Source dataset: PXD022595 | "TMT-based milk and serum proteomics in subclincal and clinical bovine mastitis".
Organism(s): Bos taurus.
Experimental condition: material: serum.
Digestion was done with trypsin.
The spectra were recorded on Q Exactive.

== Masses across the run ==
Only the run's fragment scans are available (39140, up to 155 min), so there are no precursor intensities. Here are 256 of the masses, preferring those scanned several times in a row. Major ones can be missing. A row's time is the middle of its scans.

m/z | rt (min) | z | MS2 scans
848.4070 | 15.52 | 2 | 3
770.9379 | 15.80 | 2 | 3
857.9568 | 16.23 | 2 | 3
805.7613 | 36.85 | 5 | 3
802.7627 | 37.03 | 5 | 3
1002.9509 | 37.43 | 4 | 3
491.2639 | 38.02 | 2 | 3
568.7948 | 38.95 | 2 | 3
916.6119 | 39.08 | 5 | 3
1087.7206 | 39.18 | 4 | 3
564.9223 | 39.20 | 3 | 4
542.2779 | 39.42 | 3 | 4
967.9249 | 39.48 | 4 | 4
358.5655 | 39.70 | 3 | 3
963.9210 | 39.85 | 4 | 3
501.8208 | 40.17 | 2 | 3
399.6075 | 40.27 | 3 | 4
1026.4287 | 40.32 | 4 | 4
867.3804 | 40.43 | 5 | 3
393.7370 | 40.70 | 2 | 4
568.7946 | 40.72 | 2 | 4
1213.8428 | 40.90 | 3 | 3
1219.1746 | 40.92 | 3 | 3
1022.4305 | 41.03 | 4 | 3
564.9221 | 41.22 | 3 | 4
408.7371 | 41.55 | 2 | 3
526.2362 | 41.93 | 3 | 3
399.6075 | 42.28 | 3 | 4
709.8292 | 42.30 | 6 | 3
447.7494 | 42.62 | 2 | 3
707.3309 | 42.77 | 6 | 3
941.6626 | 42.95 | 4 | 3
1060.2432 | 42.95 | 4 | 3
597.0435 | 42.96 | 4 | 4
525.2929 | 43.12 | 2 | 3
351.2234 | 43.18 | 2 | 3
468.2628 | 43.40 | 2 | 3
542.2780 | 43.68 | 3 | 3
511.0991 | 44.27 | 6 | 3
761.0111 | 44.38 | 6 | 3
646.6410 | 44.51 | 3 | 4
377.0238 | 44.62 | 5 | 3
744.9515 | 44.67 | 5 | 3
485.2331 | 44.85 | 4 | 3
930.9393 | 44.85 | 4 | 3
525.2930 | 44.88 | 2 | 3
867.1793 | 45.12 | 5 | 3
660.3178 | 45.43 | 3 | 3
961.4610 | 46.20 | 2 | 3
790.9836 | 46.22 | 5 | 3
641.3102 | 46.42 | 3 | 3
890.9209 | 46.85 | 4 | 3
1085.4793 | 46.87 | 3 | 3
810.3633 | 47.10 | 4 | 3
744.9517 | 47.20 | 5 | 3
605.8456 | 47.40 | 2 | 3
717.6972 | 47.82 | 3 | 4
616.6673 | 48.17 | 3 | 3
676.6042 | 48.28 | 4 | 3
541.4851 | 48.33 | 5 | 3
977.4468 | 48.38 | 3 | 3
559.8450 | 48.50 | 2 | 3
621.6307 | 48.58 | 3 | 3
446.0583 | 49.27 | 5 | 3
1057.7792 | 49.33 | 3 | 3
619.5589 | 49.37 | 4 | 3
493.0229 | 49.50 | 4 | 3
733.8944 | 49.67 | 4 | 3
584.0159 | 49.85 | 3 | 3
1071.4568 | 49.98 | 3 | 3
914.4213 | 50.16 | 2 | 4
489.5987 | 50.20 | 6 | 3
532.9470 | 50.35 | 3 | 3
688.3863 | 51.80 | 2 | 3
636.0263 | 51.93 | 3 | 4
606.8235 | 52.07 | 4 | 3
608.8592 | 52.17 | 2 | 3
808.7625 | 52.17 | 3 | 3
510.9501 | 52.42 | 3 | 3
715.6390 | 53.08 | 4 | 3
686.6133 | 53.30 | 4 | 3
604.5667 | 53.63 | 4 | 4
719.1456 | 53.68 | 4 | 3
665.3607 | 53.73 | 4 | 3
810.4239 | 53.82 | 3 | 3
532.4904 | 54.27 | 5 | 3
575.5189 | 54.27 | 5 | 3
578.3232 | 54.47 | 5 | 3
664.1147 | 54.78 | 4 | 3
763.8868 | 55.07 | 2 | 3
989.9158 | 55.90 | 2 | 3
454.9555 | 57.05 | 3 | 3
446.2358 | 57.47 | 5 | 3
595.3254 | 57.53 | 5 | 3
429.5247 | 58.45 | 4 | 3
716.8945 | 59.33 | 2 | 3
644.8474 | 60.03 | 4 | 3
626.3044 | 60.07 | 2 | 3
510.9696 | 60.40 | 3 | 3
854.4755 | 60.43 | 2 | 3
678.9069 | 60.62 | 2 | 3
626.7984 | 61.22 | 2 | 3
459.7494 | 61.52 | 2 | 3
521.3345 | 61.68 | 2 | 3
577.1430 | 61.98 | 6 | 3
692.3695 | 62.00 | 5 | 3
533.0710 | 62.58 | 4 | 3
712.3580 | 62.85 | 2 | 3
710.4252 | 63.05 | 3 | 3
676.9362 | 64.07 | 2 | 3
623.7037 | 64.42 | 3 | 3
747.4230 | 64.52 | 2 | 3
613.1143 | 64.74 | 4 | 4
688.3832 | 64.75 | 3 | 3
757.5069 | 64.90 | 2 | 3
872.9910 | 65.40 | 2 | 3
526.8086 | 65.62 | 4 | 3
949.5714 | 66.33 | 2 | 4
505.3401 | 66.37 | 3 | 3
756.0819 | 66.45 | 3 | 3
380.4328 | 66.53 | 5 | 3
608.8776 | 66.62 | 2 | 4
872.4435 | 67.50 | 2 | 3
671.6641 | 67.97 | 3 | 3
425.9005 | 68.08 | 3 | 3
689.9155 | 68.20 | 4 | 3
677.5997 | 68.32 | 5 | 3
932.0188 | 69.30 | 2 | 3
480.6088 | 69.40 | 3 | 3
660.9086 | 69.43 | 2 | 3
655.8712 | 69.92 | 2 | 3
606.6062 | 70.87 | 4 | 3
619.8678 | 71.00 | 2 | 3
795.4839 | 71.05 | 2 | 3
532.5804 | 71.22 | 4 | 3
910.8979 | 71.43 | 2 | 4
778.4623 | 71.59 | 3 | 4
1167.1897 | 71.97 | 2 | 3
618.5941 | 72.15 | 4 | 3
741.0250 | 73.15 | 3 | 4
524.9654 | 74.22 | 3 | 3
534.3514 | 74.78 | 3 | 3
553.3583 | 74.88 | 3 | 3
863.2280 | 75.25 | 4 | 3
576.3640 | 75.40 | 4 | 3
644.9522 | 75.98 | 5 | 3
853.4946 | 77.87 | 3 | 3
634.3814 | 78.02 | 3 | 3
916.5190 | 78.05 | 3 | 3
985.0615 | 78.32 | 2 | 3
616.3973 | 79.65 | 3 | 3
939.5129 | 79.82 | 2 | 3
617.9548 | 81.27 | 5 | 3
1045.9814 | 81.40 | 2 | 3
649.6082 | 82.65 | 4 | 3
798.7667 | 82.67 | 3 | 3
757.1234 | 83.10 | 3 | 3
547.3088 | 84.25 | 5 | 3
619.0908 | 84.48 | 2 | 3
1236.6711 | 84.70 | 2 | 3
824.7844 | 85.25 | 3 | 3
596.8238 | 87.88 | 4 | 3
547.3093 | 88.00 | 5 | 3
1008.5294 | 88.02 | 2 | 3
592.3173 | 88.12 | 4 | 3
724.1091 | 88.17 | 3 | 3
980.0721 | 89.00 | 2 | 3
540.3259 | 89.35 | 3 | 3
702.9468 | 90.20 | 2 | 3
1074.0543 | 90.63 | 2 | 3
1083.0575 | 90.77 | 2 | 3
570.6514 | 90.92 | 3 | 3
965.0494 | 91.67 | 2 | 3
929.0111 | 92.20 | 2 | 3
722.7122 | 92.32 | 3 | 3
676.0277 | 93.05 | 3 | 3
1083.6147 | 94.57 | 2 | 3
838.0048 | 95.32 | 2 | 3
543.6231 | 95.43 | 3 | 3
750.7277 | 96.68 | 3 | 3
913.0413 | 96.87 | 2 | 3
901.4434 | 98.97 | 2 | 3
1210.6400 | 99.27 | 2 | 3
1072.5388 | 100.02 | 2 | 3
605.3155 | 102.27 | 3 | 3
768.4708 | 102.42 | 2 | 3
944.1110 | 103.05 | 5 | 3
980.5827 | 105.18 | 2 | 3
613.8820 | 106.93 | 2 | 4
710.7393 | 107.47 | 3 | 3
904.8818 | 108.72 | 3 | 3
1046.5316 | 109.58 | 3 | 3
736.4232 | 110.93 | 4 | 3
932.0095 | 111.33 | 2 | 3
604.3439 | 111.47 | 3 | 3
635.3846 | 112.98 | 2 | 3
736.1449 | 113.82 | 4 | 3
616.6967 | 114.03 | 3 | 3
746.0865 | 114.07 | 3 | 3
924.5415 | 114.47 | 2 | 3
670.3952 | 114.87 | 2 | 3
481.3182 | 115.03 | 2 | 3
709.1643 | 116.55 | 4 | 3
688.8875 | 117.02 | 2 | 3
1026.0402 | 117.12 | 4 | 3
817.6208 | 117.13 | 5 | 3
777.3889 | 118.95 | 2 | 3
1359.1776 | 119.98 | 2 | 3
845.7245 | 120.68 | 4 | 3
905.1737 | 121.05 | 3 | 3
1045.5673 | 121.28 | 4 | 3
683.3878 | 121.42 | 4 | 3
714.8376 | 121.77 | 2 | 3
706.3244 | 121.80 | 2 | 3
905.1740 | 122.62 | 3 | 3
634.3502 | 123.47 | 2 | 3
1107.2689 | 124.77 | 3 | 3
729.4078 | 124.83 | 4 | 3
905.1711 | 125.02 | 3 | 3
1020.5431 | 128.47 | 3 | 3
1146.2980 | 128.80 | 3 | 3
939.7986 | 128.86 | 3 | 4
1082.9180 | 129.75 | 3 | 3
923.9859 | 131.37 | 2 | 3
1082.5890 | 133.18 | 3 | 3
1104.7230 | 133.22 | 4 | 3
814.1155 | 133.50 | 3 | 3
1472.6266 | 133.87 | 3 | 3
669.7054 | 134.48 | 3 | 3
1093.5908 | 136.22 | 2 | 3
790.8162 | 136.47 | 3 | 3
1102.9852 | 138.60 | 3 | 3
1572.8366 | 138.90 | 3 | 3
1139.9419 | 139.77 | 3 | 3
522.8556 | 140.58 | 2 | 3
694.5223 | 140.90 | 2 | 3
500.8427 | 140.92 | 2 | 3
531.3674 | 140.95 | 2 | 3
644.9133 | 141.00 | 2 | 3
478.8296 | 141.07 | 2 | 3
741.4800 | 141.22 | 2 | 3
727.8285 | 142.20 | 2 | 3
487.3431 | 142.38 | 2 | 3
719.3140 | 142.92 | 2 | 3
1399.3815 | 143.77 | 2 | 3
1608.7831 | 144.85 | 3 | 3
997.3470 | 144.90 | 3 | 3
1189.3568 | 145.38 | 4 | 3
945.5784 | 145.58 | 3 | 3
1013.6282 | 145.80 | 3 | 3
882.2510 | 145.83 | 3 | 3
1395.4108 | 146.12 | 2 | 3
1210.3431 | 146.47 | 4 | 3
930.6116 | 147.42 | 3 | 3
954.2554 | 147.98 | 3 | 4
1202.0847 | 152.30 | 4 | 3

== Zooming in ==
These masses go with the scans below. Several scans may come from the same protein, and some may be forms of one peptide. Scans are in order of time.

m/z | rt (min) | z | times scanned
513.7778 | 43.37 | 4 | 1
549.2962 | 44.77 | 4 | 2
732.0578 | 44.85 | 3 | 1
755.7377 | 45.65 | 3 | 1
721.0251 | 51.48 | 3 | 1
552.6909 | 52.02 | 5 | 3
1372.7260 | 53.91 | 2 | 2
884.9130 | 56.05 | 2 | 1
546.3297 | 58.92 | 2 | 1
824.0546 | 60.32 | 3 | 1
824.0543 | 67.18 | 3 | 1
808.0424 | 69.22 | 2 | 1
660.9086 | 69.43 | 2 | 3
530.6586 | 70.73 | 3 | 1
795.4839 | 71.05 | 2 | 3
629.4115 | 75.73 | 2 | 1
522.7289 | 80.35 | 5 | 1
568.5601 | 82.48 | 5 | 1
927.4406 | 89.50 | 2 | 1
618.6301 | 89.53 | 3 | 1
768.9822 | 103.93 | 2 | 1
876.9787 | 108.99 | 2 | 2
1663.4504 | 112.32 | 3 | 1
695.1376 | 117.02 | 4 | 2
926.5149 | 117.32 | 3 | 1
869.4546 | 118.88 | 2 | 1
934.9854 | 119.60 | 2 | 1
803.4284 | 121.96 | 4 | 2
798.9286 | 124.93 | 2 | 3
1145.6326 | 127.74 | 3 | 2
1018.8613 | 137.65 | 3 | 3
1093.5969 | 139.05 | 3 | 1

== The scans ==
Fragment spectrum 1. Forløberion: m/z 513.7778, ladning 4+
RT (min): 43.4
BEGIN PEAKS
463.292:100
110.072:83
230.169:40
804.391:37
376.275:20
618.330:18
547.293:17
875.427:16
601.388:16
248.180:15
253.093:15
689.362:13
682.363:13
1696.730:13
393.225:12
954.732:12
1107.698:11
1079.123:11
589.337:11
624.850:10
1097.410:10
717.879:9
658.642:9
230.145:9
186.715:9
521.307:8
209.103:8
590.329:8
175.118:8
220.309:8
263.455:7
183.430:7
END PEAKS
Proposed sequence: [+229.1629]-TDTAADAHDPARPGAK[+229.1629] (firm, 99%)
Protein: Alpha-2-macroglobulin (A2M, Q7SIH1)
Assigned peaks: immonium H 110.072; AH internal 209.103; cleaved tag 230.169; HD internal 253.093; y(1) 376.275; y(9)^3 393.225; y(7)^2 463.292; b(3) 547.293; y(9)^2 589.337; a(4) 590.329; y(4) 601.388; b(4) 618.330; y(10)^2 624.850; y(11)^2 682.363; b(5) 689.362; y(12)^2 717.879; b(6) 804.391; b(7) 875.427

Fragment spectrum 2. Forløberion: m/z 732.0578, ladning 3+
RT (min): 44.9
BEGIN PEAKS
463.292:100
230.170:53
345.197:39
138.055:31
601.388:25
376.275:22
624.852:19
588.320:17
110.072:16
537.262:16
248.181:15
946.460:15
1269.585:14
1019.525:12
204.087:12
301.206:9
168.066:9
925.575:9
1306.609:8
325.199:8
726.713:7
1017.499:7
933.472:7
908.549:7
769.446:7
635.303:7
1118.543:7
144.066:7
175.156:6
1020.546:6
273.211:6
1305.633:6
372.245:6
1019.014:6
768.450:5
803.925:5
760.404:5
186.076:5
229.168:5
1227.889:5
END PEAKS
Against scan 1, this peptide measures about 142.07 Da heavier. Shared peaks include that scan's y(1), y(4), y(7)^2 and y(10)^2. Moved by the same mass: that scan's b(4) to 760.404 (b(6) here), b(6) to 946.460 (b(8) here), b(7) to 1017.499 (b(9) here).
Proposed sequence: [+229.1629]-AATDTAADAHDPARPGAK[+229.1629] (firm, 99%)
Protein: Alpha-2-macroglobulin (A2M, Q7SIH1)
Assigned peaks: immonium H 110.072; cleaved tag 230.170; a(1) 273.211; b(1) 301.206; PAR internal 325.199; b(2) 372.245; y(1) 376.275; y(7)^2 463.292; b(4) 588.320; y(4) 601.388; y(10)^2 624.852; b(11)^2 635.303; b(6) 760.404; y(14)^2 803.925; y(7)-17 908.549; y(7) 925.575; b(8) 946.460; b(9) 1017.499; b(11) 1269.585

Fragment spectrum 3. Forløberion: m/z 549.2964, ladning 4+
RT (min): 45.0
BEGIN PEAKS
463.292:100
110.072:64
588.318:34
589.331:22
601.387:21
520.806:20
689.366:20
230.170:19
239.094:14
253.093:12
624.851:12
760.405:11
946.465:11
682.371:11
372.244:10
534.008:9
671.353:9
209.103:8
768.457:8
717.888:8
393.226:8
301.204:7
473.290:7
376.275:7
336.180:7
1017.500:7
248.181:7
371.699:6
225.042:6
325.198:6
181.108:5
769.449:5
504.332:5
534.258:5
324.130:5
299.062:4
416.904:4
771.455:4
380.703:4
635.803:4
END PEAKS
Same neutral mass as scan 2, in a different charge state and at about the same time. The peaks in common include that scan's b(4), b(6), b(8), b(9), y(1), y(4), y(7)^2 and y(10)^2.
Proposed sequence: [+229.1629]-AATDTAADAHDPARPGAK[+229.1629] (firm, 99%)
Protein: Alpha-2-macroglobulin (A2M, Q7SIH1)
Assigned peaks: immonium H 110.072; AH-28 internal 181.108; AH internal 209.103; cleaved tag 230.170; HD internal 253.093; b(1) 301.204; DAH internal 324.130; PAR internal 325.198; b(2) 372.244; y(1) 376.275; y(9)^3 393.226; y(10)^3 416.904; y(7)^2 463.292; b(3) 473.290; y(3) 504.332; y(8)^2 520.806; b(4) 588.318; y(9)^2 589.331; y(4) 601.387; y(10)^2 624.851; b(5)-18 671.353; y(11)^2 682.371; b(5) 689.366; y(12)^2 717.888; b(6) 760.405; b(8) 946.465; b(9) 1017.500

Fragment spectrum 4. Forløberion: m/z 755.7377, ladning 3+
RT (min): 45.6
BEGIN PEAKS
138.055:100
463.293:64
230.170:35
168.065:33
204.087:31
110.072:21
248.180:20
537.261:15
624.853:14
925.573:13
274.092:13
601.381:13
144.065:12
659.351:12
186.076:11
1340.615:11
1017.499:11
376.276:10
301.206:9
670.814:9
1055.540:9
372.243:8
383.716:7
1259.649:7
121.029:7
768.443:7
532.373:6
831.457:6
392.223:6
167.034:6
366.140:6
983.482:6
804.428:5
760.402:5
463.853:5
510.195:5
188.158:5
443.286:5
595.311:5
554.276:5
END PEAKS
Relative to scan 3, this peptide measures about 71.03 Da heavier. Recurring here: that scan's b(1), b(2), y(1), y(4), y(7)^2 and y(10)^2. Shifted by that mass: scan 3's b(4) to 659.351 (b(5) here), b(5) to 760.402 (b(6) here), b(8) to 1017.499 (b(9) here).
Proposed sequence: [+229.1629]-AAATDTAADAHDPARPGAK[+229.1629] (firm, 99%)
Protein: Alpha-2-macroglobulin (A2M, Q7SIH1)
Assigned peaks: immonium H 110.072; cleaved tag 230.170; b(1) 301.206; b(2) 372.243; y(1) 376.276; b(3) 443.286; y(7)^2 463.293; y(4) 601.381; y(10)^2 624.853; b(5) 659.351; b(12)^2 670.814; b(6) 760.402; y(7) 925.573; b(9) 1017.499; b(12) 1340.615

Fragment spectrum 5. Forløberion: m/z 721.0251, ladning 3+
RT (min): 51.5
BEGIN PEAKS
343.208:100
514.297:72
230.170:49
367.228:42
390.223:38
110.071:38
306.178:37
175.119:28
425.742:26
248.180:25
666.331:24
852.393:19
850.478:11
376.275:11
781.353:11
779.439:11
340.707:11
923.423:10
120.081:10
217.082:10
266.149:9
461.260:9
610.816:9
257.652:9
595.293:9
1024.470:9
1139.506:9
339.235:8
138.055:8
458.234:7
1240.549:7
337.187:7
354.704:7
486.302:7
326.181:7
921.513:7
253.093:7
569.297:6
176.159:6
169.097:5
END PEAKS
Proposed sequence: [+229.1629]-HFPPAAATDTAADAHDPAR (firm, 99%)
Protein: Alpha-2-macroglobulin (A2M, Q7SIH1)
Assigned peaks: immonium H 110.071; immonium F 120.081; PA internal 169.097; y(1) 175.119; TD internal 217.082; cleaved tag 230.170; HD internal 253.093; b(2)^2 257.652; PPA internal 266.149; b(3)^2 306.178; y(3)-17 326.181; PPAA internal 337.187; a(1) 339.235; y(3) 343.208; b(4)^2 354.704; b(1) 367.228; b(5)^2 390.223; b(6)^2 425.742; y(4) 458.234; b(7)^2 461.260; a(2) 486.302; b(2) 514.297; b(9)^2 569.297; y(5) 595.293; b(10)-18^2 610.816; y(6) 666.331; b(5) 779.439; y(7) 781.353; b(6) 850.478; y(8) 852.393; b(7) 921.513; y(9) 923.423; y(10) 1024.470; y(11) 1139.506; y(12) 1240.549

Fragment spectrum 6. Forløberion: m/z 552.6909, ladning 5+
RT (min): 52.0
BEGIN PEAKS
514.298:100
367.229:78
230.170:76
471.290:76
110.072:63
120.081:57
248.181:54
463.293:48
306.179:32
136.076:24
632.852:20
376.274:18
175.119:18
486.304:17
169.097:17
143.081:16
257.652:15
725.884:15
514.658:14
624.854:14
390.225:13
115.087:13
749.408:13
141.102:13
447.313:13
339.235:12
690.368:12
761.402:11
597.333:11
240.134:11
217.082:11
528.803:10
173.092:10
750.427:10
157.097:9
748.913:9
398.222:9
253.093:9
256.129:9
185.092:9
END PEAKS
Proposed sequence: not identified

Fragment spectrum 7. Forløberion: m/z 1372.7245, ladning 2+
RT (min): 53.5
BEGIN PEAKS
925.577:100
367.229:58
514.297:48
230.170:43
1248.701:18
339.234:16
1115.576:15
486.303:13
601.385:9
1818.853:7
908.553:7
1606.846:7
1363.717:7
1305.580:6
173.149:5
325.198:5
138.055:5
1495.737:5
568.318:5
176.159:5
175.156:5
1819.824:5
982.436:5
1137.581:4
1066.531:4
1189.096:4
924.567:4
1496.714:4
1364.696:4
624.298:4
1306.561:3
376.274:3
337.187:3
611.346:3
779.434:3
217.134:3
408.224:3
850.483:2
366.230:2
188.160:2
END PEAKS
Proposed sequence: [+229.1629]-HFPPAAATDTAADAHDPARPGAK[+229.1629] picked at isotope +1 (firm, 99%)
Protein: Alpha-2-macroglobulin (A2M, Q7SIH1)
Assigned peaks: cleaved tag 230.170; PAR internal 325.198; PPAA internal 337.187; a(1) 339.234; b(1) 367.229; y(1) 376.274; PPAAA internal 408.224; a(2) 486.303; b(2) 514.297; y(4) 601.385; b(3) 611.346; b(5) 779.434; b(6) 850.483; y(7)-17 908.553; y(7) 925.577; y(21)^2 1115.576; b(9) 1137.581; y(22)^2 1189.096; y(10) 1248.701; y(11) 1363.717; b(13) 1495.737; y(14) 1606.846; b(16) 1818.853

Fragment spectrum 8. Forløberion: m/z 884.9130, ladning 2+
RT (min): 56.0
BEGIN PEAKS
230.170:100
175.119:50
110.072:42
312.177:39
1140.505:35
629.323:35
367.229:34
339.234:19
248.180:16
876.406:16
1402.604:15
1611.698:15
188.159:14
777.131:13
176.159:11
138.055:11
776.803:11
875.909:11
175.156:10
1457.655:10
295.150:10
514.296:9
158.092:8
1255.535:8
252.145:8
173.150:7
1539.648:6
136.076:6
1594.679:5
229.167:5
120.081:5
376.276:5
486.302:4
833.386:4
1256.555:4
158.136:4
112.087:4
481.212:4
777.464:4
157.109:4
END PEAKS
Proposed sequence: [+229.1629]-HFDGSYSTFGEHR (firm, 99%)
Protein: Alpha-2-macroglobulin (A2M, Q7SIH1)
Assigned peaks: immonium H 110.072; immonium R-17 112.087; immonium F 120.081; immonium Y 136.076; y(1)-18 157.109; y(1)-17 158.092; y(1) 175.119; cleaved tag 230.170; y(2)-17 295.150; y(2) 312.177; a(1) 339.234; b(1) 367.229; y(4)-17 481.212; a(2) 486.302; b(2) 514.296; b(3) 629.323; y(7) 833.386; prec-18^2 875.909; prec-17^2 876.406; y(10) 1140.505; y(11) 1255.535; y(12) 1402.604; b(11) 1457.655

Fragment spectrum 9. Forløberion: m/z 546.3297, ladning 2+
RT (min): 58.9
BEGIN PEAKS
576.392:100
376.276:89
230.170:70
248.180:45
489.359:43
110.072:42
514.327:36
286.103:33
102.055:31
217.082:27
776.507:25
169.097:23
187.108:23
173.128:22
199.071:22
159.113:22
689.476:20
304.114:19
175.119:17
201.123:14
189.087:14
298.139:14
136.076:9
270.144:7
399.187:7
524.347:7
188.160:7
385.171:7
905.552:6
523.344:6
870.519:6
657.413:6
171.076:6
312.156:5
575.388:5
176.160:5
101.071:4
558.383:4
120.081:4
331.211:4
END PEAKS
Proposed sequence: VSESLSLK[+229.1629] (firm, 99%)
Protein: Alpha-2-macroglobulin (A2M, Q7SIH1)
Assigned peaks: immonium E 102.055; a(2) 159.113; b(2)-18 169.097; SL-28 internal 173.128; b(2) 187.108; SE-28 internal 189.087; SE-18 internal 199.071; SL internal 201.123; SE internal 217.082; cleaved tag 230.170; SES-18 internal 286.103; b(3)-18 298.139; SES internal 304.114; y(1) 376.276; b(4)-18 385.171; y(2) 489.359; y(3)-18 558.383; y(3) 576.392; y(4) 689.476; y(5) 776.507; y(6) 905.552

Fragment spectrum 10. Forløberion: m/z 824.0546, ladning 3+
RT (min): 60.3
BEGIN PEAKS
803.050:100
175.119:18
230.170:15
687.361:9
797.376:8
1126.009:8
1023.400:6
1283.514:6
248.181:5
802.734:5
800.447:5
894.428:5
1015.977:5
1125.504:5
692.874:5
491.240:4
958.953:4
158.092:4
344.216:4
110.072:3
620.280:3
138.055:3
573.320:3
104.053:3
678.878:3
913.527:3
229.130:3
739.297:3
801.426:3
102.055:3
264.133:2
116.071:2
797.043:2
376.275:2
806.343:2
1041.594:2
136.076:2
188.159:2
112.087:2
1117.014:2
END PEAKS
Proposed sequence: [+229.1629]-NTQNLLQM[+15.9949]PYGC[+57.0215]GEQNMAR (good, 90%)
Protein: Alpha-2-macroglobulin (A2M, Q7SIH1)
Assigned peaks: immonium E 102.055; immonium M 104.053; immonium R-17 112.087; immonium Y 136.076; y(1)-17 158.092; y(1) 175.119; y(2)-17 229.130; cleaved tag 230.170; b(1) 344.216; y(4) 491.240; b(3) 573.320; b(4) 687.361; b(5) 800.447; b(6) 913.527; b(7) 1041.594

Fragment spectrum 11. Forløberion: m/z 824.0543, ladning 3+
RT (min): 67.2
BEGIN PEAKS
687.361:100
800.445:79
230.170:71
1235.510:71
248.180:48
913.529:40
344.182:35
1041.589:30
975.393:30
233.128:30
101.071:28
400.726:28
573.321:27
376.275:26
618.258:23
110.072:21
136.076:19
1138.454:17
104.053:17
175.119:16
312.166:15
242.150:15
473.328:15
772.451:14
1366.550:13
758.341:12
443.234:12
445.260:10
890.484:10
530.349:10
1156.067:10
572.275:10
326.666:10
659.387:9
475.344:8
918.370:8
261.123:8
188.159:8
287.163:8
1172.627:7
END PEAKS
The same precursor as scan 10, but 7 min later. A modification may sit on another residue here, which would move the fragments between the two sites. Recurring here: scan 10's b(3), b(4), b(5), b(6), b(7) and y(1).
Proposed sequence: [+229.1629]-NTQNLLQMPYGC[+57.0215]GEQNM[+15.9949]AR (good, 90%)
Protein: Alpha-2-macroglobulin (A2M, Q7SIH1)
Assigned peaks: immonium Q 101.071; immonium M 104.053; immonium Y 136.076; y(1) 175.119; cleaved tag 230.170; y(4)-64 443.234; b(2) 445.260; b(3) 573.321; b(4) 687.361; a(5) 772.451; b(5) 800.445; b(6) 913.529; b(7) 1041.589; b(8) 1172.627

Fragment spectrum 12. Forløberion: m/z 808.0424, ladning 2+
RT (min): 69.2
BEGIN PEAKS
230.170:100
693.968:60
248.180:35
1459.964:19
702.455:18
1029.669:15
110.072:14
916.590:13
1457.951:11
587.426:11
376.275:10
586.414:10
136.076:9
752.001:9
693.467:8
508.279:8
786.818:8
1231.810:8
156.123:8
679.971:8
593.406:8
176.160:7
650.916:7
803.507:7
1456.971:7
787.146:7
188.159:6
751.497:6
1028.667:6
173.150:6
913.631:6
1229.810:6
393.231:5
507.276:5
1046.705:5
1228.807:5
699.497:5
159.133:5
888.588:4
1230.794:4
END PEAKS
Proposed sequence: [+229.1629]-K[+229.1629]DTIIK[+229.1629]PL (firm, 99%)
Protein: Alpha-2-macroglobulin (A2M, Q7SIH1)
Assigned peaks: cleaved tag 230.170; y(3) 586.414; b(1) 587.426; b(6)^2 693.968; y(4) 699.497; b(2) 702.455; b(3) 803.507; a(4) 888.588; y(6) 913.631; b(4) 916.590; y(7) 1028.667; b(5) 1029.669

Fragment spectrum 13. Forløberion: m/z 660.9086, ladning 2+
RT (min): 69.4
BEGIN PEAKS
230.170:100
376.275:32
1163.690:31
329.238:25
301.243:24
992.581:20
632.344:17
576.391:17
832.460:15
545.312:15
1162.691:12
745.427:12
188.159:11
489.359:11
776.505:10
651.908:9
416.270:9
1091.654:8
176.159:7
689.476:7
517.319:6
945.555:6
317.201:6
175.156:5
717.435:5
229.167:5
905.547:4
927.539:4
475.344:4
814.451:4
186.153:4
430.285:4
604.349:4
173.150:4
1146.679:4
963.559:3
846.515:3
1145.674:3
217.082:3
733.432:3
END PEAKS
Compared with scan 9, this peptide measures about 229.16 Da heavier. Recurring here: scan 9's y(1), y(2), y(3), y(4), y(5) and y(6). Shifted by that mass: that scan's b(2) to 416.270.
Proposed sequence: [+229.1629]-VSESLSLK[+229.1629] (firm, 99%)
Protein: Alpha-2-macroglobulin (A2M, Q7SIH1)
Assigned peaks: SE internal 217.082; cleaved tag 230.170; a(1) 301.243; b(1) 329.238; y(1) 376.275; b(2) 416.270; y(2) 489.359; a(3) 517.319; b(3) 545.312; y(3) 576.391; a(4) 604.349; b(4) 632.344; prec-18^2 651.908; y(4) 689.476; a(5) 717.435; b(5) 745.427; y(5) 776.505; b(6)-18 814.451; b(6) 832.460; y(6) 905.547; b(7)-18 927.539; y(7) 992.581

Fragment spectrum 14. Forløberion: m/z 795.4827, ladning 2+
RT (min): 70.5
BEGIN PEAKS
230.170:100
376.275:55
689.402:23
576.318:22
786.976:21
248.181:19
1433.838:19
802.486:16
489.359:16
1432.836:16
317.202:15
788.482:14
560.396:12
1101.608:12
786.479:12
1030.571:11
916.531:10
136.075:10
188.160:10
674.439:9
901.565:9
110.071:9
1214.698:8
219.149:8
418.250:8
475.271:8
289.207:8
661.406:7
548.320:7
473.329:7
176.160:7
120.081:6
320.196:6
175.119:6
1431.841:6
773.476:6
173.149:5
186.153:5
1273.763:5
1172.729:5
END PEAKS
Proposed sequence: [+229.1629]-STGTLLNNAIK[+229.1629] (firm, 99%)
Protein: Alpha-2-macroglobulin (A2M, Q7SIH1)
Assigned peaks: cleaved tag 230.170; a(1) 289.207; b(1) 317.202; y(1) 376.275; b(2) 418.250; b(3) 475.271; y(2) 489.359; a(4) 548.320; y(3) 560.396; b(4) 576.318; a(5) 661.406; y(4) 674.439; b(5) 689.402; prec-18^2 786.479; prec-17^2 786.976; y(5) 788.482; b(6) 802.486; y(6) 901.565; b(7) 916.531; b(8) 1030.571; b(9) 1101.608; y(9) 1172.729; b(10) 1214.698; y(10) 1273.763

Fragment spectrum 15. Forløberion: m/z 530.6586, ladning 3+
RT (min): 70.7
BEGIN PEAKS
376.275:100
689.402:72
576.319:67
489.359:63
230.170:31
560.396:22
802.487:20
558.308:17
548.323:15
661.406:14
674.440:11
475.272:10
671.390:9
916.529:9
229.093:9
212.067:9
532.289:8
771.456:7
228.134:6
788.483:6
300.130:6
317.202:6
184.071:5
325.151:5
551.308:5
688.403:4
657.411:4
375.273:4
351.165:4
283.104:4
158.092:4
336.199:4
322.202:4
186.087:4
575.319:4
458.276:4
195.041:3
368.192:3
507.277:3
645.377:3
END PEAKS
The same neutral mass as scan 14, in a different charge state and at about the same time. The peaks in common include scan 14's b(5), b(6), b(7), y(1), y(2), y(3), y(4) and y(5).
Proposed sequence: [+229.1629]-STGTLLNNAIK[+229.1629] (firm, 99%)
Protein: Alpha-2-macroglobulin (A2M, Q7SIH1)
Assigned peaks: NA-28 internal 158.092; NA internal 186.087; LN internal 228.134; NN internal 229.093; cleaved tag 230.170; NNA internal 300.130; b(1) 317.202; y(1) 376.275; b(3) 475.272; y(2) 489.359; a(4) 548.323; b(4)-18 558.308; y(3) 560.396; b(4) 576.319; y(4)-17 657.411; a(5) 661.406; b(5)-18 671.390; y(4) 674.440; b(5) 689.402; y(5)-17 771.456; y(5) 788.483; b(6) 802.487; b(7) 916.529

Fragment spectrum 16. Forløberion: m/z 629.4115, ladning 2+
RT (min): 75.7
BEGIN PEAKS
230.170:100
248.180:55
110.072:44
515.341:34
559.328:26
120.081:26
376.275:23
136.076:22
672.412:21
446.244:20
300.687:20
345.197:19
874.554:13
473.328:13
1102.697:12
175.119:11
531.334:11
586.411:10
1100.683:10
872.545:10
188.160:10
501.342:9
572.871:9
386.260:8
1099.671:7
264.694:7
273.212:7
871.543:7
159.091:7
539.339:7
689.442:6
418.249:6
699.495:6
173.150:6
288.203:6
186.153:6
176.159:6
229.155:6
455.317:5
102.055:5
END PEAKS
Relative to scan 12, this peptide measures about 357.26 Da lighter. The peaks in common include that scan's y(3) and y(4). Shifted by that mass, divided by the ion's charge: that scan's b(2) to 345.197 (b(1) here), b(3) to 446.244 (b(2) here), b(4) to 559.328 (b(3) here), b(5) to 672.412 (b(4) here), b(6)^2 to 515.341 (b(5)^2 here).
Proposed sequence: [+229.1629]-DTIIK[+229.1629]PL (good, 95%)
Protein: Alpha-2-macroglobulin (A2M, Q7SIH1)
Assigned peaks: y(2) 229.155; cleaved tag 230.170; b(1) 345.197; a(2) 418.249; b(2) 446.244; b(5)^2 515.341; a(3) 531.334; b(3) 559.328; y(3) 586.411; b(4) 672.412; y(4) 699.495

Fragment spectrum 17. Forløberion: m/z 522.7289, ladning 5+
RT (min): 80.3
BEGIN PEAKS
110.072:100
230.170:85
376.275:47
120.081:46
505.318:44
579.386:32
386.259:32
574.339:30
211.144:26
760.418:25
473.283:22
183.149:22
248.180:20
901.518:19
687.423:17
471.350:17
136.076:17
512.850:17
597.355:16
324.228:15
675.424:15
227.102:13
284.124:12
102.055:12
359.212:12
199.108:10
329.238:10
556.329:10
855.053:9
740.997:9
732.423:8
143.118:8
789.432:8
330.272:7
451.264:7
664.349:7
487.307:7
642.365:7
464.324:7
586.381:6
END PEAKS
Proposed sequence: K[+229.1629]DTIIK[+229.1629]PLLVEPEGLEK[+229.1629] (fair, 80%); else [+229.1629]-KDTIIK[+229.1629]PLLVEPEGLEK[+229.1629] (speculative, 20%)
Protein: Alpha-2-macroglobulin (A2M, Q7SIH1)
Assigned peaks (top candidate): immonium E 102.055; cleaved tag 230.170; PEG internal 284.124; PLL internal 324.228; a(1) 330.272; y(1) 376.275; y(6)^2 451.264; y(2)-18 487.307; y(2) 505.318; b(3)-18 556.329; b(3) 574.339; b(6)^2 579.386; y(4) 675.424; b(4) 687.423; b(9)^2 740.997; b(11)^2 855.053; y(6) 901.518

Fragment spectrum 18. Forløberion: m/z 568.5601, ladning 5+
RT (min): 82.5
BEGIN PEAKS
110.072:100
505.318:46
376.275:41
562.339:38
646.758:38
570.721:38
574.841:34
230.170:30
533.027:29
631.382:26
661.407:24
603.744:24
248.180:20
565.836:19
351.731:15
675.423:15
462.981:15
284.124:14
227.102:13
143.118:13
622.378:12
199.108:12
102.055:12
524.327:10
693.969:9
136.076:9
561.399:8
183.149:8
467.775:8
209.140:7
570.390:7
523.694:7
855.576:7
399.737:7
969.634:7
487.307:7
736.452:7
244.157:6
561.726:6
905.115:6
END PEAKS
Proposed sequence: [+229.1629]-K[+229.1629]DTIIK[+229.1629]PLLVEPEGLEK[+229.1629] (firm, 99%)
Protein: Alpha-2-macroglobulin (A2M, Q7SIH1)
Assigned peaks: immonium E 102.055; cleaved tag 230.170; y(2)-18^2 244.157; PEG internal 284.124; b(2)^2 351.731; y(1) 376.275; b(6)^3 462.981; y(2)-18 487.307; y(2) 505.318; b(8)^3 533.027; b(9)^3 570.721; b(10)^3 603.744; b(11)^3 646.758; y(4) 675.423; b(6)^2 693.969; b(9)^2 855.576; b(10)^2 905.115; b(11)^2 969.634

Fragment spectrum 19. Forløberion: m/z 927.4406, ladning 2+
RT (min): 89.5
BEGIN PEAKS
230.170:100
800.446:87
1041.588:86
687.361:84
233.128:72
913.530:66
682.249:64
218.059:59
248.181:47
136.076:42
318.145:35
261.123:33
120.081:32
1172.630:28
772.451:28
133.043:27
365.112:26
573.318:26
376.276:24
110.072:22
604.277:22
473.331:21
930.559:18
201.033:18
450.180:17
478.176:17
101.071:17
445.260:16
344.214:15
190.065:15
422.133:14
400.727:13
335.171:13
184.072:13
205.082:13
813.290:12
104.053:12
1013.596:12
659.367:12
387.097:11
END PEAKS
Against scan 11, this peptide measures about 616.27 Da lighter. The peaks in common include scan 11's b(2), b(3), b(4), b(5), b(6), b(7) and b(8).
Proposed sequence: [+229.1629]-NTQNLLQMPYGC[+57.0215]GE (firm, 99%)
Protein: Alpha-2-macroglobulin (A2M, Q7SIH1)
Assigned peaks: immonium Q 101.071; immonium M 104.053; immonium C(cam) 133.043; immonium Y 136.076; GC[+57.0215]-28 internal 190.065; y(2) 205.082; GC[+57.0215] internal 218.059; cleaved tag 230.170; PY-28 internal 233.128; PY internal 261.123; PYG internal 318.145; b(1) 344.214; y(3) 365.112; y(4) 422.133; b(2) 445.260; PYGC[+57.0215] internal 478.176; b(3) 573.318; a(4) 659.367; y(6) 682.249; b(4) 687.361; a(5) 772.451; b(5) 800.446; y(7) 813.290; b(6) 913.530; a(7) 1013.596; b(7) 1041.588; b(8) 1172.630

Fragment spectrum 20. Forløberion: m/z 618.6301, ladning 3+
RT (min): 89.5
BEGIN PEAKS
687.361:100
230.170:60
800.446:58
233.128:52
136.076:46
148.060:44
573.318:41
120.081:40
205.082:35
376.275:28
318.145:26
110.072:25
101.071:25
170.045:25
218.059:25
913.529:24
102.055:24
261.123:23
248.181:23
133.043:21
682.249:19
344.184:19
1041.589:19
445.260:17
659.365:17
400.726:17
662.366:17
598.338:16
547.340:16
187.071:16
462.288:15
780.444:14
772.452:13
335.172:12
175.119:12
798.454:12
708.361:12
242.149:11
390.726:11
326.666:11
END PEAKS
The same neutral mass as scan 19, in a different charge state and at about the same time. The peaks in common include scan 19's b(2), b(3), b(4), b(5), b(6), b(7), y(2) and y(6).
Proposed sequence: [+229.1629]-NTQNLLQMPYGC[+57.0215]GE (firm, 99%)
Protein: Alpha-2-macroglobulin (A2M, Q7SIH1)
Assigned peaks: immonium Q 101.071; immonium E 102.055; immonium C(cam) 133.043; immonium Y 136.076; y(1) 148.060; y(2)-18 187.071; y(2) 205.082; GC[+57.0215] internal 218.059; cleaved tag 230.170; PY-28 internal 233.128; LQ internal 242.149; PY internal 261.123; PYG internal 318.145; b(2) 445.260; b(3) 573.318; a(4) 659.365; y(6) 682.249; b(4) 687.361; a(5) 772.452; b(5) 800.446; b(6) 913.529; b(7) 1041.589

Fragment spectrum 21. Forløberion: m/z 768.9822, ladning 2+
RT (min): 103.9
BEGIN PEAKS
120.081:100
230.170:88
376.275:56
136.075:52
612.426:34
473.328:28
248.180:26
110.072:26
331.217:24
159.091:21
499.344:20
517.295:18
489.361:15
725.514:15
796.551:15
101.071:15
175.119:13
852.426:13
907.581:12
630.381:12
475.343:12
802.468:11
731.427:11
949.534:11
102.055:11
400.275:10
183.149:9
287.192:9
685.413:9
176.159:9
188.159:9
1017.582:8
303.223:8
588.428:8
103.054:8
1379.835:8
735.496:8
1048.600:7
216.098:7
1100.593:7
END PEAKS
Proposed sequence: [+229.1629]-TWLTAFVLK[+229.1629] (firm, 99%)
Protein: Alpha-2-macroglobulin (A2M, Q7SIH1) (or a close relative)
Assigned peaks: immonium F 120.081; immonium W 159.091; cleaved tag 230.170; a(1) 303.223; b(1) 331.217; y(1) 376.275; y(2) 489.361; b(2) 517.295; y(3) 588.428; b(3) 630.381; b(4) 731.427; y(4) 735.496; b(5) 802.468; y(6) 907.581; b(6) 949.534; b(7) 1048.600

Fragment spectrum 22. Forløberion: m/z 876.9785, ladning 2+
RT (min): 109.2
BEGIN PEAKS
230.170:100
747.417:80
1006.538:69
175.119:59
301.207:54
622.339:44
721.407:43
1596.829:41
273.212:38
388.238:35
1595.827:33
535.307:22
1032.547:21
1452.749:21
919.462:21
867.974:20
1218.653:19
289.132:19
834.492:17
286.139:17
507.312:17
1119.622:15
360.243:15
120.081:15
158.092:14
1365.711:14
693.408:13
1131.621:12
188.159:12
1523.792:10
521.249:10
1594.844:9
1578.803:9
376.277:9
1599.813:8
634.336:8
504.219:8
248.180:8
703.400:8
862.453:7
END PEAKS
Proposed sequence: [+229.1629]-ASFSVLGDILGSAMR (firm, 99%)
Protein: Alpha-2-macroglobulin (A2M, Q7SIH1)
Assigned peaks: immonium F 120.081; y(1)-17 158.092; y(1) 175.119; cleaved tag 230.170; a(1) 273.212; LGD internal 286.139; y(2)-17 289.132; b(1) 301.207; a(2) 360.243; b(2) 388.238; y(5)-17 504.219; a(3) 507.312; y(5) 521.249; b(3) 535.307; b(4) 622.339; y(6) 634.336; a(5) 693.408; b(5)-18 703.400; b(5) 721.407; y(7) 747.417; b(6) 834.492; prec-18^2 867.974; y(9) 919.462; b(8) 1006.538; y(10) 1032.547; b(9) 1119.622; y(11) 1131.621; y(12) 1218.653; y(13) 1365.711; y(14) 1452.749

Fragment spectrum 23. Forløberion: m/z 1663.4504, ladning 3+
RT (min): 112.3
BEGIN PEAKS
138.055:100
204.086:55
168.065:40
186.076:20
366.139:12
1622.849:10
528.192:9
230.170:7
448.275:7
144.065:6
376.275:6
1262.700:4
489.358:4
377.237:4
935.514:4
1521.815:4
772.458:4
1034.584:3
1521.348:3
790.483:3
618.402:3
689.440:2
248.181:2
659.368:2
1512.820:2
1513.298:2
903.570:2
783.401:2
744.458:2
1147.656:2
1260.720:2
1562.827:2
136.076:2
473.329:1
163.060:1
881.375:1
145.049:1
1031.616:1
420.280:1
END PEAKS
Proposed sequence: [+229.1629]-FAPNIYVLDYLN[+1946.6873]ETQQLTAELK[+229.1629] (good, 90%)
Protein: Alpha-2-macroglobulin (A2M, Q7SIH1)
Assigned peaks: immonium Y 136.076; HexNAc fragment oxonium 138.055; HexNAc fragment oxonium 144.065; HexNAc-2H2O oxonium 168.065; HexNAc-H2O oxonium 186.076; HexNAc oxonium 204.086; cleaved tag 230.170; HexHexNAc oxonium 366.139; y(1) 376.275; b(1) 377.237; a(2) 420.280; b(2) 448.275; y(2) 489.358; Hex2HexNAc oxonium 528.192; y(3) 618.402; b(4) 659.368; y(4) 689.440; a(5) 744.458; b(5) 772.458; y(5) 790.483; y(6) 903.570; b(6) 935.514; y(7) 1031.616; b(7) 1034.584; b(8) 1147.656; y(9) 1260.720; b(9) 1262.700; Y0^2 1521.348; b(11)-17 1521.815; Y1^2 1622.849

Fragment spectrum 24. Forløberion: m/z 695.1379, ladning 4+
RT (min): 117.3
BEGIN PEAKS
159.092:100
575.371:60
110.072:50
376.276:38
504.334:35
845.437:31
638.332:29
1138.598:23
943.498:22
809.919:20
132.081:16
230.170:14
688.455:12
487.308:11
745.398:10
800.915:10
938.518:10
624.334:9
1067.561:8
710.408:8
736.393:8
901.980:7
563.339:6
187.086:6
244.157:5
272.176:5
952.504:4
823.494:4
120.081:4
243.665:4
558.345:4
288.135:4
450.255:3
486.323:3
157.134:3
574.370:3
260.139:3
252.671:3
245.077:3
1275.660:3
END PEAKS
Proposed sequence: [+229.1629]-GYIFIDEAHITEALTWLAQK[+229.1629] (firm, 99%)
Protein: Alpha-2-macroglobulin (A2M, Q7SIH1)
Assigned peaks: immonium H 110.072; immonium F 120.081; immonium W 159.092; cleaved tag 230.170; y(2)-17^2 244.157; DE internal 245.077; y(2)^2 252.671; TW-28 internal 260.139; TW internal 288.135; y(1) 376.276; b(2) 450.255; y(2)-18 486.323; y(2)-17 487.308; y(2) 504.334; y(3)-17 558.345; b(3) 563.339; y(3) 575.371; b(9)^2 638.332; y(4) 688.455; b(4) 710.408; b(11)-18^2 736.393; b(11)^2 745.398; b(12)-18^2 800.915; b(12)^2 809.919; b(5) 823.494; b(13)^2 845.437; b(14)^2 901.980; b(6) 938.518; b(15)-18^2 943.498; b(15)^2 952.504; b(7) 1067.561; b(8) 1138.598; b(9) 1275.660

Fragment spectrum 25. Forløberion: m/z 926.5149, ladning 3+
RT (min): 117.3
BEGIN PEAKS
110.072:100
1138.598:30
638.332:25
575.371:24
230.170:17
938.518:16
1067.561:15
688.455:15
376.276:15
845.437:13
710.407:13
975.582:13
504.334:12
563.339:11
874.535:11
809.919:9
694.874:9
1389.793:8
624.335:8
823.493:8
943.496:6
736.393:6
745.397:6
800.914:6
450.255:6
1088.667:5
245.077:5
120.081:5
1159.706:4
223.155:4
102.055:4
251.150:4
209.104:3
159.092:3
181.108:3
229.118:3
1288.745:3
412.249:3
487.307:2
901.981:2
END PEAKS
The same neutral mass as scan 24, at another charge and at about the same time. The peaks in common include that scan's b(11)^2, b(12)^2, b(13)^2, b(14)^2, y(1), y(2), y(3) and y(4).
Proposed sequence: [+229.1629]-GYIFIDEAHITEALTWLAQK[+229.1629] (firm, 99%)
Protein: Alpha-2-macroglobulin (A2M, Q7SIH1)
Assigned peaks: immonium E 102.055; immonium H 110.072; immonium F 120.081; immonium W 159.092; AH-28 internal 181.108; AH internal 209.104; HI-28 internal 223.155; ID internal 229.118; cleaved tag 230.170; DE internal 245.077; HI internal 251.150; y(1) 376.276; b(2) 450.255; y(2)-17 487.307; y(2) 504.334; b(3) 563.339; y(3) 575.371; b(9)^2 638.332; y(4) 688.455; b(10)^2 694.874; b(4) 710.407; b(11)-18^2 736.393; b(11)^2 745.397; b(12)-18^2 800.914; b(12)^2 809.919; b(5) 823.493; b(13)^2 845.437; y(5) 874.535; b(14)^2 901.981; b(6) 938.518; b(15)-18^2 943.496; y(6) 975.582; b(7) 1067.561; y(7) 1088.667; b(8) 1138.598; y(8) 1159.706; y(9) 1288.745; y(10) 1389.793

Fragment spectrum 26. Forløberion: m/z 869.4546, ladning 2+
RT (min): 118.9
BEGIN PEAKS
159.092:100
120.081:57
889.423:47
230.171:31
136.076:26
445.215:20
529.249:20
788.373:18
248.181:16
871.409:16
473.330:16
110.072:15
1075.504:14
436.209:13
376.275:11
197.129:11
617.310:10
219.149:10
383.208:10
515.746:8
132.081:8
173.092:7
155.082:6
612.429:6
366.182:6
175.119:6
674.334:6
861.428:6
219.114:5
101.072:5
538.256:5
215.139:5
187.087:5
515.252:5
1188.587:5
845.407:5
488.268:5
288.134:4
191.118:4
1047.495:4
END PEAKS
Proposed sequence: [+229.1629]-GNSEGNTWLTAFVL (firm, 99%)
Protein: Alpha-2-macroglobulin (A2M, Q7SIH1)
Assigned peaks: immonium F 120.081; TA-18 internal 155.082; immonium W 159.092; TA internal 173.092; AF-28 internal 191.118; LT-18 internal 197.129; LT internal 215.139; AF internal 219.114; cleaved tag 230.171; TW internal 288.134; b(3) 488.268; b(4) 617.310; b(5) 674.334; b(6) 788.373; a(7) 861.428; b(7)-18 871.409; b(7) 889.423; b(8) 1075.504; b(9) 1188.587

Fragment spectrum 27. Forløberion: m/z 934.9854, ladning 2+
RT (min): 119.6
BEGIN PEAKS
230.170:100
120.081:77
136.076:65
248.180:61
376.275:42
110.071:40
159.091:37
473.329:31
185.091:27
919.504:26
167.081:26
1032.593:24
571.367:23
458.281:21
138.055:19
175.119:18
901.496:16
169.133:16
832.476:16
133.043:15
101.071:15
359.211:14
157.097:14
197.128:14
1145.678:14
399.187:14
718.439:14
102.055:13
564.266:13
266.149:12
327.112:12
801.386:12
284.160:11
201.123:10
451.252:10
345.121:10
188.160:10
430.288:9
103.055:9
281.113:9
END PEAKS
Proposed sequence: [+229.1629]-EVIFNSLLC[+57.0215]PSVDF (firm, 99%)
Protein: Alpha-2-macroglobulin (A2M, Q7SIH1)
Assigned peaks: immonium E 102.055; immonium F 120.081; immonium C(cam) 133.043; cleaved tag 230.170; PSV-18 internal 266.149; y(2) 281.113; PSV internal 284.160; C[+57.0215]PS-18 internal 327.112; C[+57.0215]PS internal 345.121; b(1) 359.211; PSVD internal 399.187; a(2) 430.288; b(2) 458.281; y(5) 564.266; b(3) 571.367; b(4) 718.439; b(5) 832.476; b(6)-18 901.496; b(6) 919.504; b(7) 1032.593; b(8) 1145.678

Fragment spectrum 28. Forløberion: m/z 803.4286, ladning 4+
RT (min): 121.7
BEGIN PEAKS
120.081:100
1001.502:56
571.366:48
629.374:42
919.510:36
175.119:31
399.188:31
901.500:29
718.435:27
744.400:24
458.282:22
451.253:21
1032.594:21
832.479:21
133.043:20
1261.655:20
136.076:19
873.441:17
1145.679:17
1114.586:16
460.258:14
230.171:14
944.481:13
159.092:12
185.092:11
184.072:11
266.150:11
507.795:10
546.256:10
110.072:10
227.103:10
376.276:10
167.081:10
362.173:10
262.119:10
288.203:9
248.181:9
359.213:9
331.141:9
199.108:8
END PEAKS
Compared with scan 27, the neutral mass is about 1341.73 Da heavier. Shared peaks include scan 27's b(1), b(2), b(3), b(4), b(5), b(6), b(7) and b(8).
Proposed sequence: [+229.1629]-EVIFNSLLC[+57.0215]PSVDFVFLGAEDGGQVLR (good, 90%)
Protein: Alpha-2-macroglobulin (A2M, Q7SIH1)
Assigned peaks: immonium F 120.081; immonium C(cam) 133.043; PS-18 internal 167.081; y(1) 175.119; PS internal 185.092; cleaved tag 230.171; FN internal 262.119; y(2) 288.203; b(1) 359.213; VDF internal 362.173; PSVD internal 399.188; b(2) 458.282; PSVDF internal 546.256; b(3) 571.366; y(6) 629.374; b(4) 718.435; y(7) 744.400; b(5) 832.479; y(8) 873.441; b(6)-18 901.500; b(6) 919.510; y(9) 944.481; y(10) 1001.502; b(7) 1032.594; y(11) 1114.586; b(8) 1145.679; y(12) 1261.655

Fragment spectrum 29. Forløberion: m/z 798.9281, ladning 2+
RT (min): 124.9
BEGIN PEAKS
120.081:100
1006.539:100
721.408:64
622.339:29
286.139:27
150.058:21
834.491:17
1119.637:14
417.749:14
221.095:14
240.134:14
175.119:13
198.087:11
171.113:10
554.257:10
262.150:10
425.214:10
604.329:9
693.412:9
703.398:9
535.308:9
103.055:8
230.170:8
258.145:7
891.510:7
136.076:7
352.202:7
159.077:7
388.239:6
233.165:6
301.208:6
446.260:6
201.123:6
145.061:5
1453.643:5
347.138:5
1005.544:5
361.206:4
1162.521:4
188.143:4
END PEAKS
Relative to scan 22, the neutral mass is about 156.10 Da lighter. Shared peaks include scan 22's b(1), b(2), b(3), b(4), b(5), b(6) and b(8).
Proposed sequence: [+229.1629]-ASFSVLGDILGSAM (firm, 99%)
Protein: Alpha-2-macroglobulin (A2M, Q7SIH1)
Assigned peaks: immonium F 120.081; GS internal 145.061; y(1) 150.058; SA internal 159.077; LG internal 171.113; y(2) 221.095; cleaved tag 230.170; LGS-18 internal 240.134; LGS internal 258.145; LGD internal 286.139; b(1) 301.208; y(4)-18 347.138; b(2) 388.239; b(3) 535.308; b(4)-18 604.329; b(4) 622.339; a(5) 693.412; b(5)-18 703.398; b(5) 721.408; b(6) 834.491; b(7) 891.510; b(8) 1006.539

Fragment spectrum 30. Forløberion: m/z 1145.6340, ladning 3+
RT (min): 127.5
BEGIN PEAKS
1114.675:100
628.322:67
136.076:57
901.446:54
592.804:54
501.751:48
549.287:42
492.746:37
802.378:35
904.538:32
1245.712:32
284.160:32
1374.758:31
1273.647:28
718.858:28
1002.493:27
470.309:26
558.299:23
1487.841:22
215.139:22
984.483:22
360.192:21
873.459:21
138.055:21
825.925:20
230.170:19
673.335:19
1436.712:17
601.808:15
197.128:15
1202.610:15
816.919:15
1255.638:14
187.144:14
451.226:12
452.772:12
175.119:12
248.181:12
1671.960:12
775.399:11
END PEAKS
Proposed sequence: [+229.1629]-GGVDDEVTLSAYITIALLEMPLPVTHPVVR (firm, 99%)
Protein: Alpha-2-macroglobulin (A2M, Q7SIH1)
Assigned peaks: immonium Y 136.076; y(1) 175.119; TL-28 internal 187.144; PV internal 197.128; TL internal 215.139; cleaved tag 230.170; y(8)^2 452.772; y(4) 470.309; b(5) 673.335; b(6) 802.378; b(7) 901.446; y(8) 904.538; b(8)-18 984.483; b(8) 1002.493; y(10) 1114.675; b(10) 1202.610; y(11) 1245.712; b(11)-18 1255.638; b(11) 1273.647; y(12) 1374.758; b(12) 1436.712; y(13) 1487.841; y(15) 1671.960

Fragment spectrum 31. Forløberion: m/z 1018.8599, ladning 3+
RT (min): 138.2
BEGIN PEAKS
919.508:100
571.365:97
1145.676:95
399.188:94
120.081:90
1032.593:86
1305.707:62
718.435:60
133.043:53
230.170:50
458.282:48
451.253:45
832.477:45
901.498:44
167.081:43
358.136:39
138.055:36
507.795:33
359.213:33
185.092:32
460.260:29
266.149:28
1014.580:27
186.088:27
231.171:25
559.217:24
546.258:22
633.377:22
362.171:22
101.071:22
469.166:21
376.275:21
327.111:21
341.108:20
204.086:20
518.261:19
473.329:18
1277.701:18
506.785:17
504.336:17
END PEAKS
Against scan 28, this peptide measures about 156.13 Da lighter. Recurring here: that scan's b(1), b(2), b(3), b(4), b(5), b(6), b(7) and b(8).
Proposed sequence: [+229.1629]-EVIFNSLLC[+57.0215]PSVDFVFLGAEDGGQVL (good, 90%)
Protein: Alpha-2-macroglobulin (A2M, Q7SIH1)
Assigned peaks: immonium Q 101.071; immonium F 120.081; immonium C(cam) 133.043; PS-18 internal 167.081; PS internal 185.092; GQ internal 186.088; cleaved tag 230.170; y(2) 231.171; DGGQ internal 358.136; b(1) 359.213; VDF internal 362.171; PSVD internal 399.188; b(2) 458.282; PSVDF internal 546.258; b(3) 571.365; b(4) 718.435; b(5) 832.477; b(6)-18 901.498; b(6) 919.508; b(7)-18 1014.580; b(7) 1032.593; b(8) 1145.676; b(9) 1305.707

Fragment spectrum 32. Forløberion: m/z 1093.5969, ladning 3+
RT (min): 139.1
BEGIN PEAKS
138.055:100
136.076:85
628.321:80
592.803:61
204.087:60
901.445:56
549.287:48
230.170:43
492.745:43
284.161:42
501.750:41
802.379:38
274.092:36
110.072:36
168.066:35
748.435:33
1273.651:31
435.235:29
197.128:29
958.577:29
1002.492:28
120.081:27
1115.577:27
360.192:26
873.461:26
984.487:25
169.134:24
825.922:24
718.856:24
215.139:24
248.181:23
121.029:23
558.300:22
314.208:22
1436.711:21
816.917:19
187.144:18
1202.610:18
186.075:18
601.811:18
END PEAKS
Relative to scan 30, the neutral mass is about 156.11 Da lighter. The peaks in common include that scan's b(6), b(7), b(8), b(10), b(11) and b(12). Moved by the same mass: that scan's y(8) to 748.435 (y(7) here), y(10) to 958.577 (y(9) here).
Proposed sequence: [+229.1629]-GGVDDEVTLSAYITIALLEMPLPVTHPVV (good, 90%)
Protein: Alpha-2-macroglobulin (A2M, Q7SIH1)
Assigned peaks: immonium H 110.072; immonium Y 136.076; cleaved tag 230.170; y(3) 314.208; PVTH internal 435.235; y(7) 748.435; b(6) 802.379; b(7) 901.445; y(9) 958.577; b(8)-18 984.487; b(8) 1002.492; b(9) 1115.577; b(10) 1202.610; b(11) 1273.651; b(12) 1436.711

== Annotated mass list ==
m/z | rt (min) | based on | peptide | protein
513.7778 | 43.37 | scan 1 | [+229.1629]-TDTAADAHDPARPGAK[+229.1629] | A2M
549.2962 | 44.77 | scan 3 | [+229.1629]-AATDTAADAHDPARPGAK[+229.1629] | A2M
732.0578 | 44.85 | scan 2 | [+229.1629]-AATDTAADAHDPARPGAK[+229.1629] | A2M
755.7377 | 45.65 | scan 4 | [+229.1629]-AAATDTAADAHDPARPGAK[+229.1629] | A2M
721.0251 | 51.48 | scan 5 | [+229.1629]-HFPPAAATDTAADAHDPAR | A2M
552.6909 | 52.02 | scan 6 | no label | -
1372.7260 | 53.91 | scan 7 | [+229.1629]-HFPPAAATDTAADAHDPARPGAK[+229.1629] picked at isotope +1 | A2M
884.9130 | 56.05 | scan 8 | [+229.1629]-HFDGSYSTFGEHR | A2M
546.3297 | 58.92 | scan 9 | VSESLSLK[+229.1629] | A2M
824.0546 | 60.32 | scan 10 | [+229.1629]-NTQNLLQM[+15.9949]PYGC[+57.0215]GEQNMAR | A2M
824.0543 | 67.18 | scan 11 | [+229.1629]-NTQNLLQMPYGC[+57.0215]GEQNM[+15.9949]AR | A2M
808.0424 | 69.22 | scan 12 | [+229.1629]-K[+229.1629]DTIIK[+229.1629]PL | A2M
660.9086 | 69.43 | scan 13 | [+229.1629]-VSESLSLK[+229.1629] | A2M
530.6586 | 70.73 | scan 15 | [+229.1629]-STGTLLNNAIK[+229.1629] | A2M
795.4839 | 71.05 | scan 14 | [+229.1629]-STGTLLNNAIK[+229.1629] | A2M
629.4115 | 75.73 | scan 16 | [+229.1629]-DTIIK[+229.1629]PL | A2M
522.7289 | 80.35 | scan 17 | K[+229.1629]DTIIK[+229.1629]PLLVEPEGLEK[+229.1629] (site uncertain) | A2M
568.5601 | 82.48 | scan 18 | [+229.1629]-K[+229.1629]DTIIK[+229.1629]PLLVEPEGLEK[+229.1629] | A2M
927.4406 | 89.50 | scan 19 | [+229.1629]-NTQNLLQMPYGC[+57.0215]GE | A2M
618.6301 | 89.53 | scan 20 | [+229.1629]-NTQNLLQMPYGC[+57.0215]GE | A2M
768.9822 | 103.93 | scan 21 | [+229.1629]-TWLTAFVLK[+229.1629] | A2M (or a close relative)
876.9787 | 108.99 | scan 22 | [+229.1629]-ASFSVLGDILGSAMR | A2M
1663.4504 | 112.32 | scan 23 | [+229.1629]-FAPNIYVLDYLN[+1946.6873]ETQQLTAELK[+229.1629] | A2M
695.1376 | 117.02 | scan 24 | [+229.1629]-GYIFIDEAHITEALTWLAQK[+229.1629] | A2M
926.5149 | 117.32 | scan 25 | [+229.1629]-GYIFIDEAHITEALTWLAQK[+229.1629] | A2M
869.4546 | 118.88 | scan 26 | [+229.1629]-GNSEGNTWLTAFVL | A2M
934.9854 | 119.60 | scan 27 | [+229.1629]-EVIFNSLLC[+57.0215]PSVDF | A2M
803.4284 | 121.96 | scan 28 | [+229.1629]-EVIFNSLLC[+57.0215]PSVDFVFLGAEDGGQVLR | A2M
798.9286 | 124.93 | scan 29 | [+229.1629]-ASFSVLGDILGSAM | A2M
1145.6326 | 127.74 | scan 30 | [+229.1629]-GGVDDEVTLSAYITIALLEMPLPVTHPVVR | A2M
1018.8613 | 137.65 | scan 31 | [+229.1629]-EVIFNSLLC[+57.0215]PSVDFVFLGAEDGGQVL | A2M
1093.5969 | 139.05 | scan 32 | [+229.1629]-GGVDDEVTLSAYITIALLEMPLPVTHPVV | A2M

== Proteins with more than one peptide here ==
- Scans 1, 2, 3, 4, 5, 7, 8, 9, 10, 11, 12, 13, 14, 15, 16, 17, 18, 19, 20, 21, 22, 23, 24, 25, 26, 27, 28, 29, 30, 31 and 32: 24 peptides of Alpha-2-macroglobulin (A2M, Q7SIH1). These scans cover residues 897-971, 983-1038, 1057-1084, 1091-1110 and 1119-1159 of its 1510 residues. 1 of the peptides could also come from a close relative.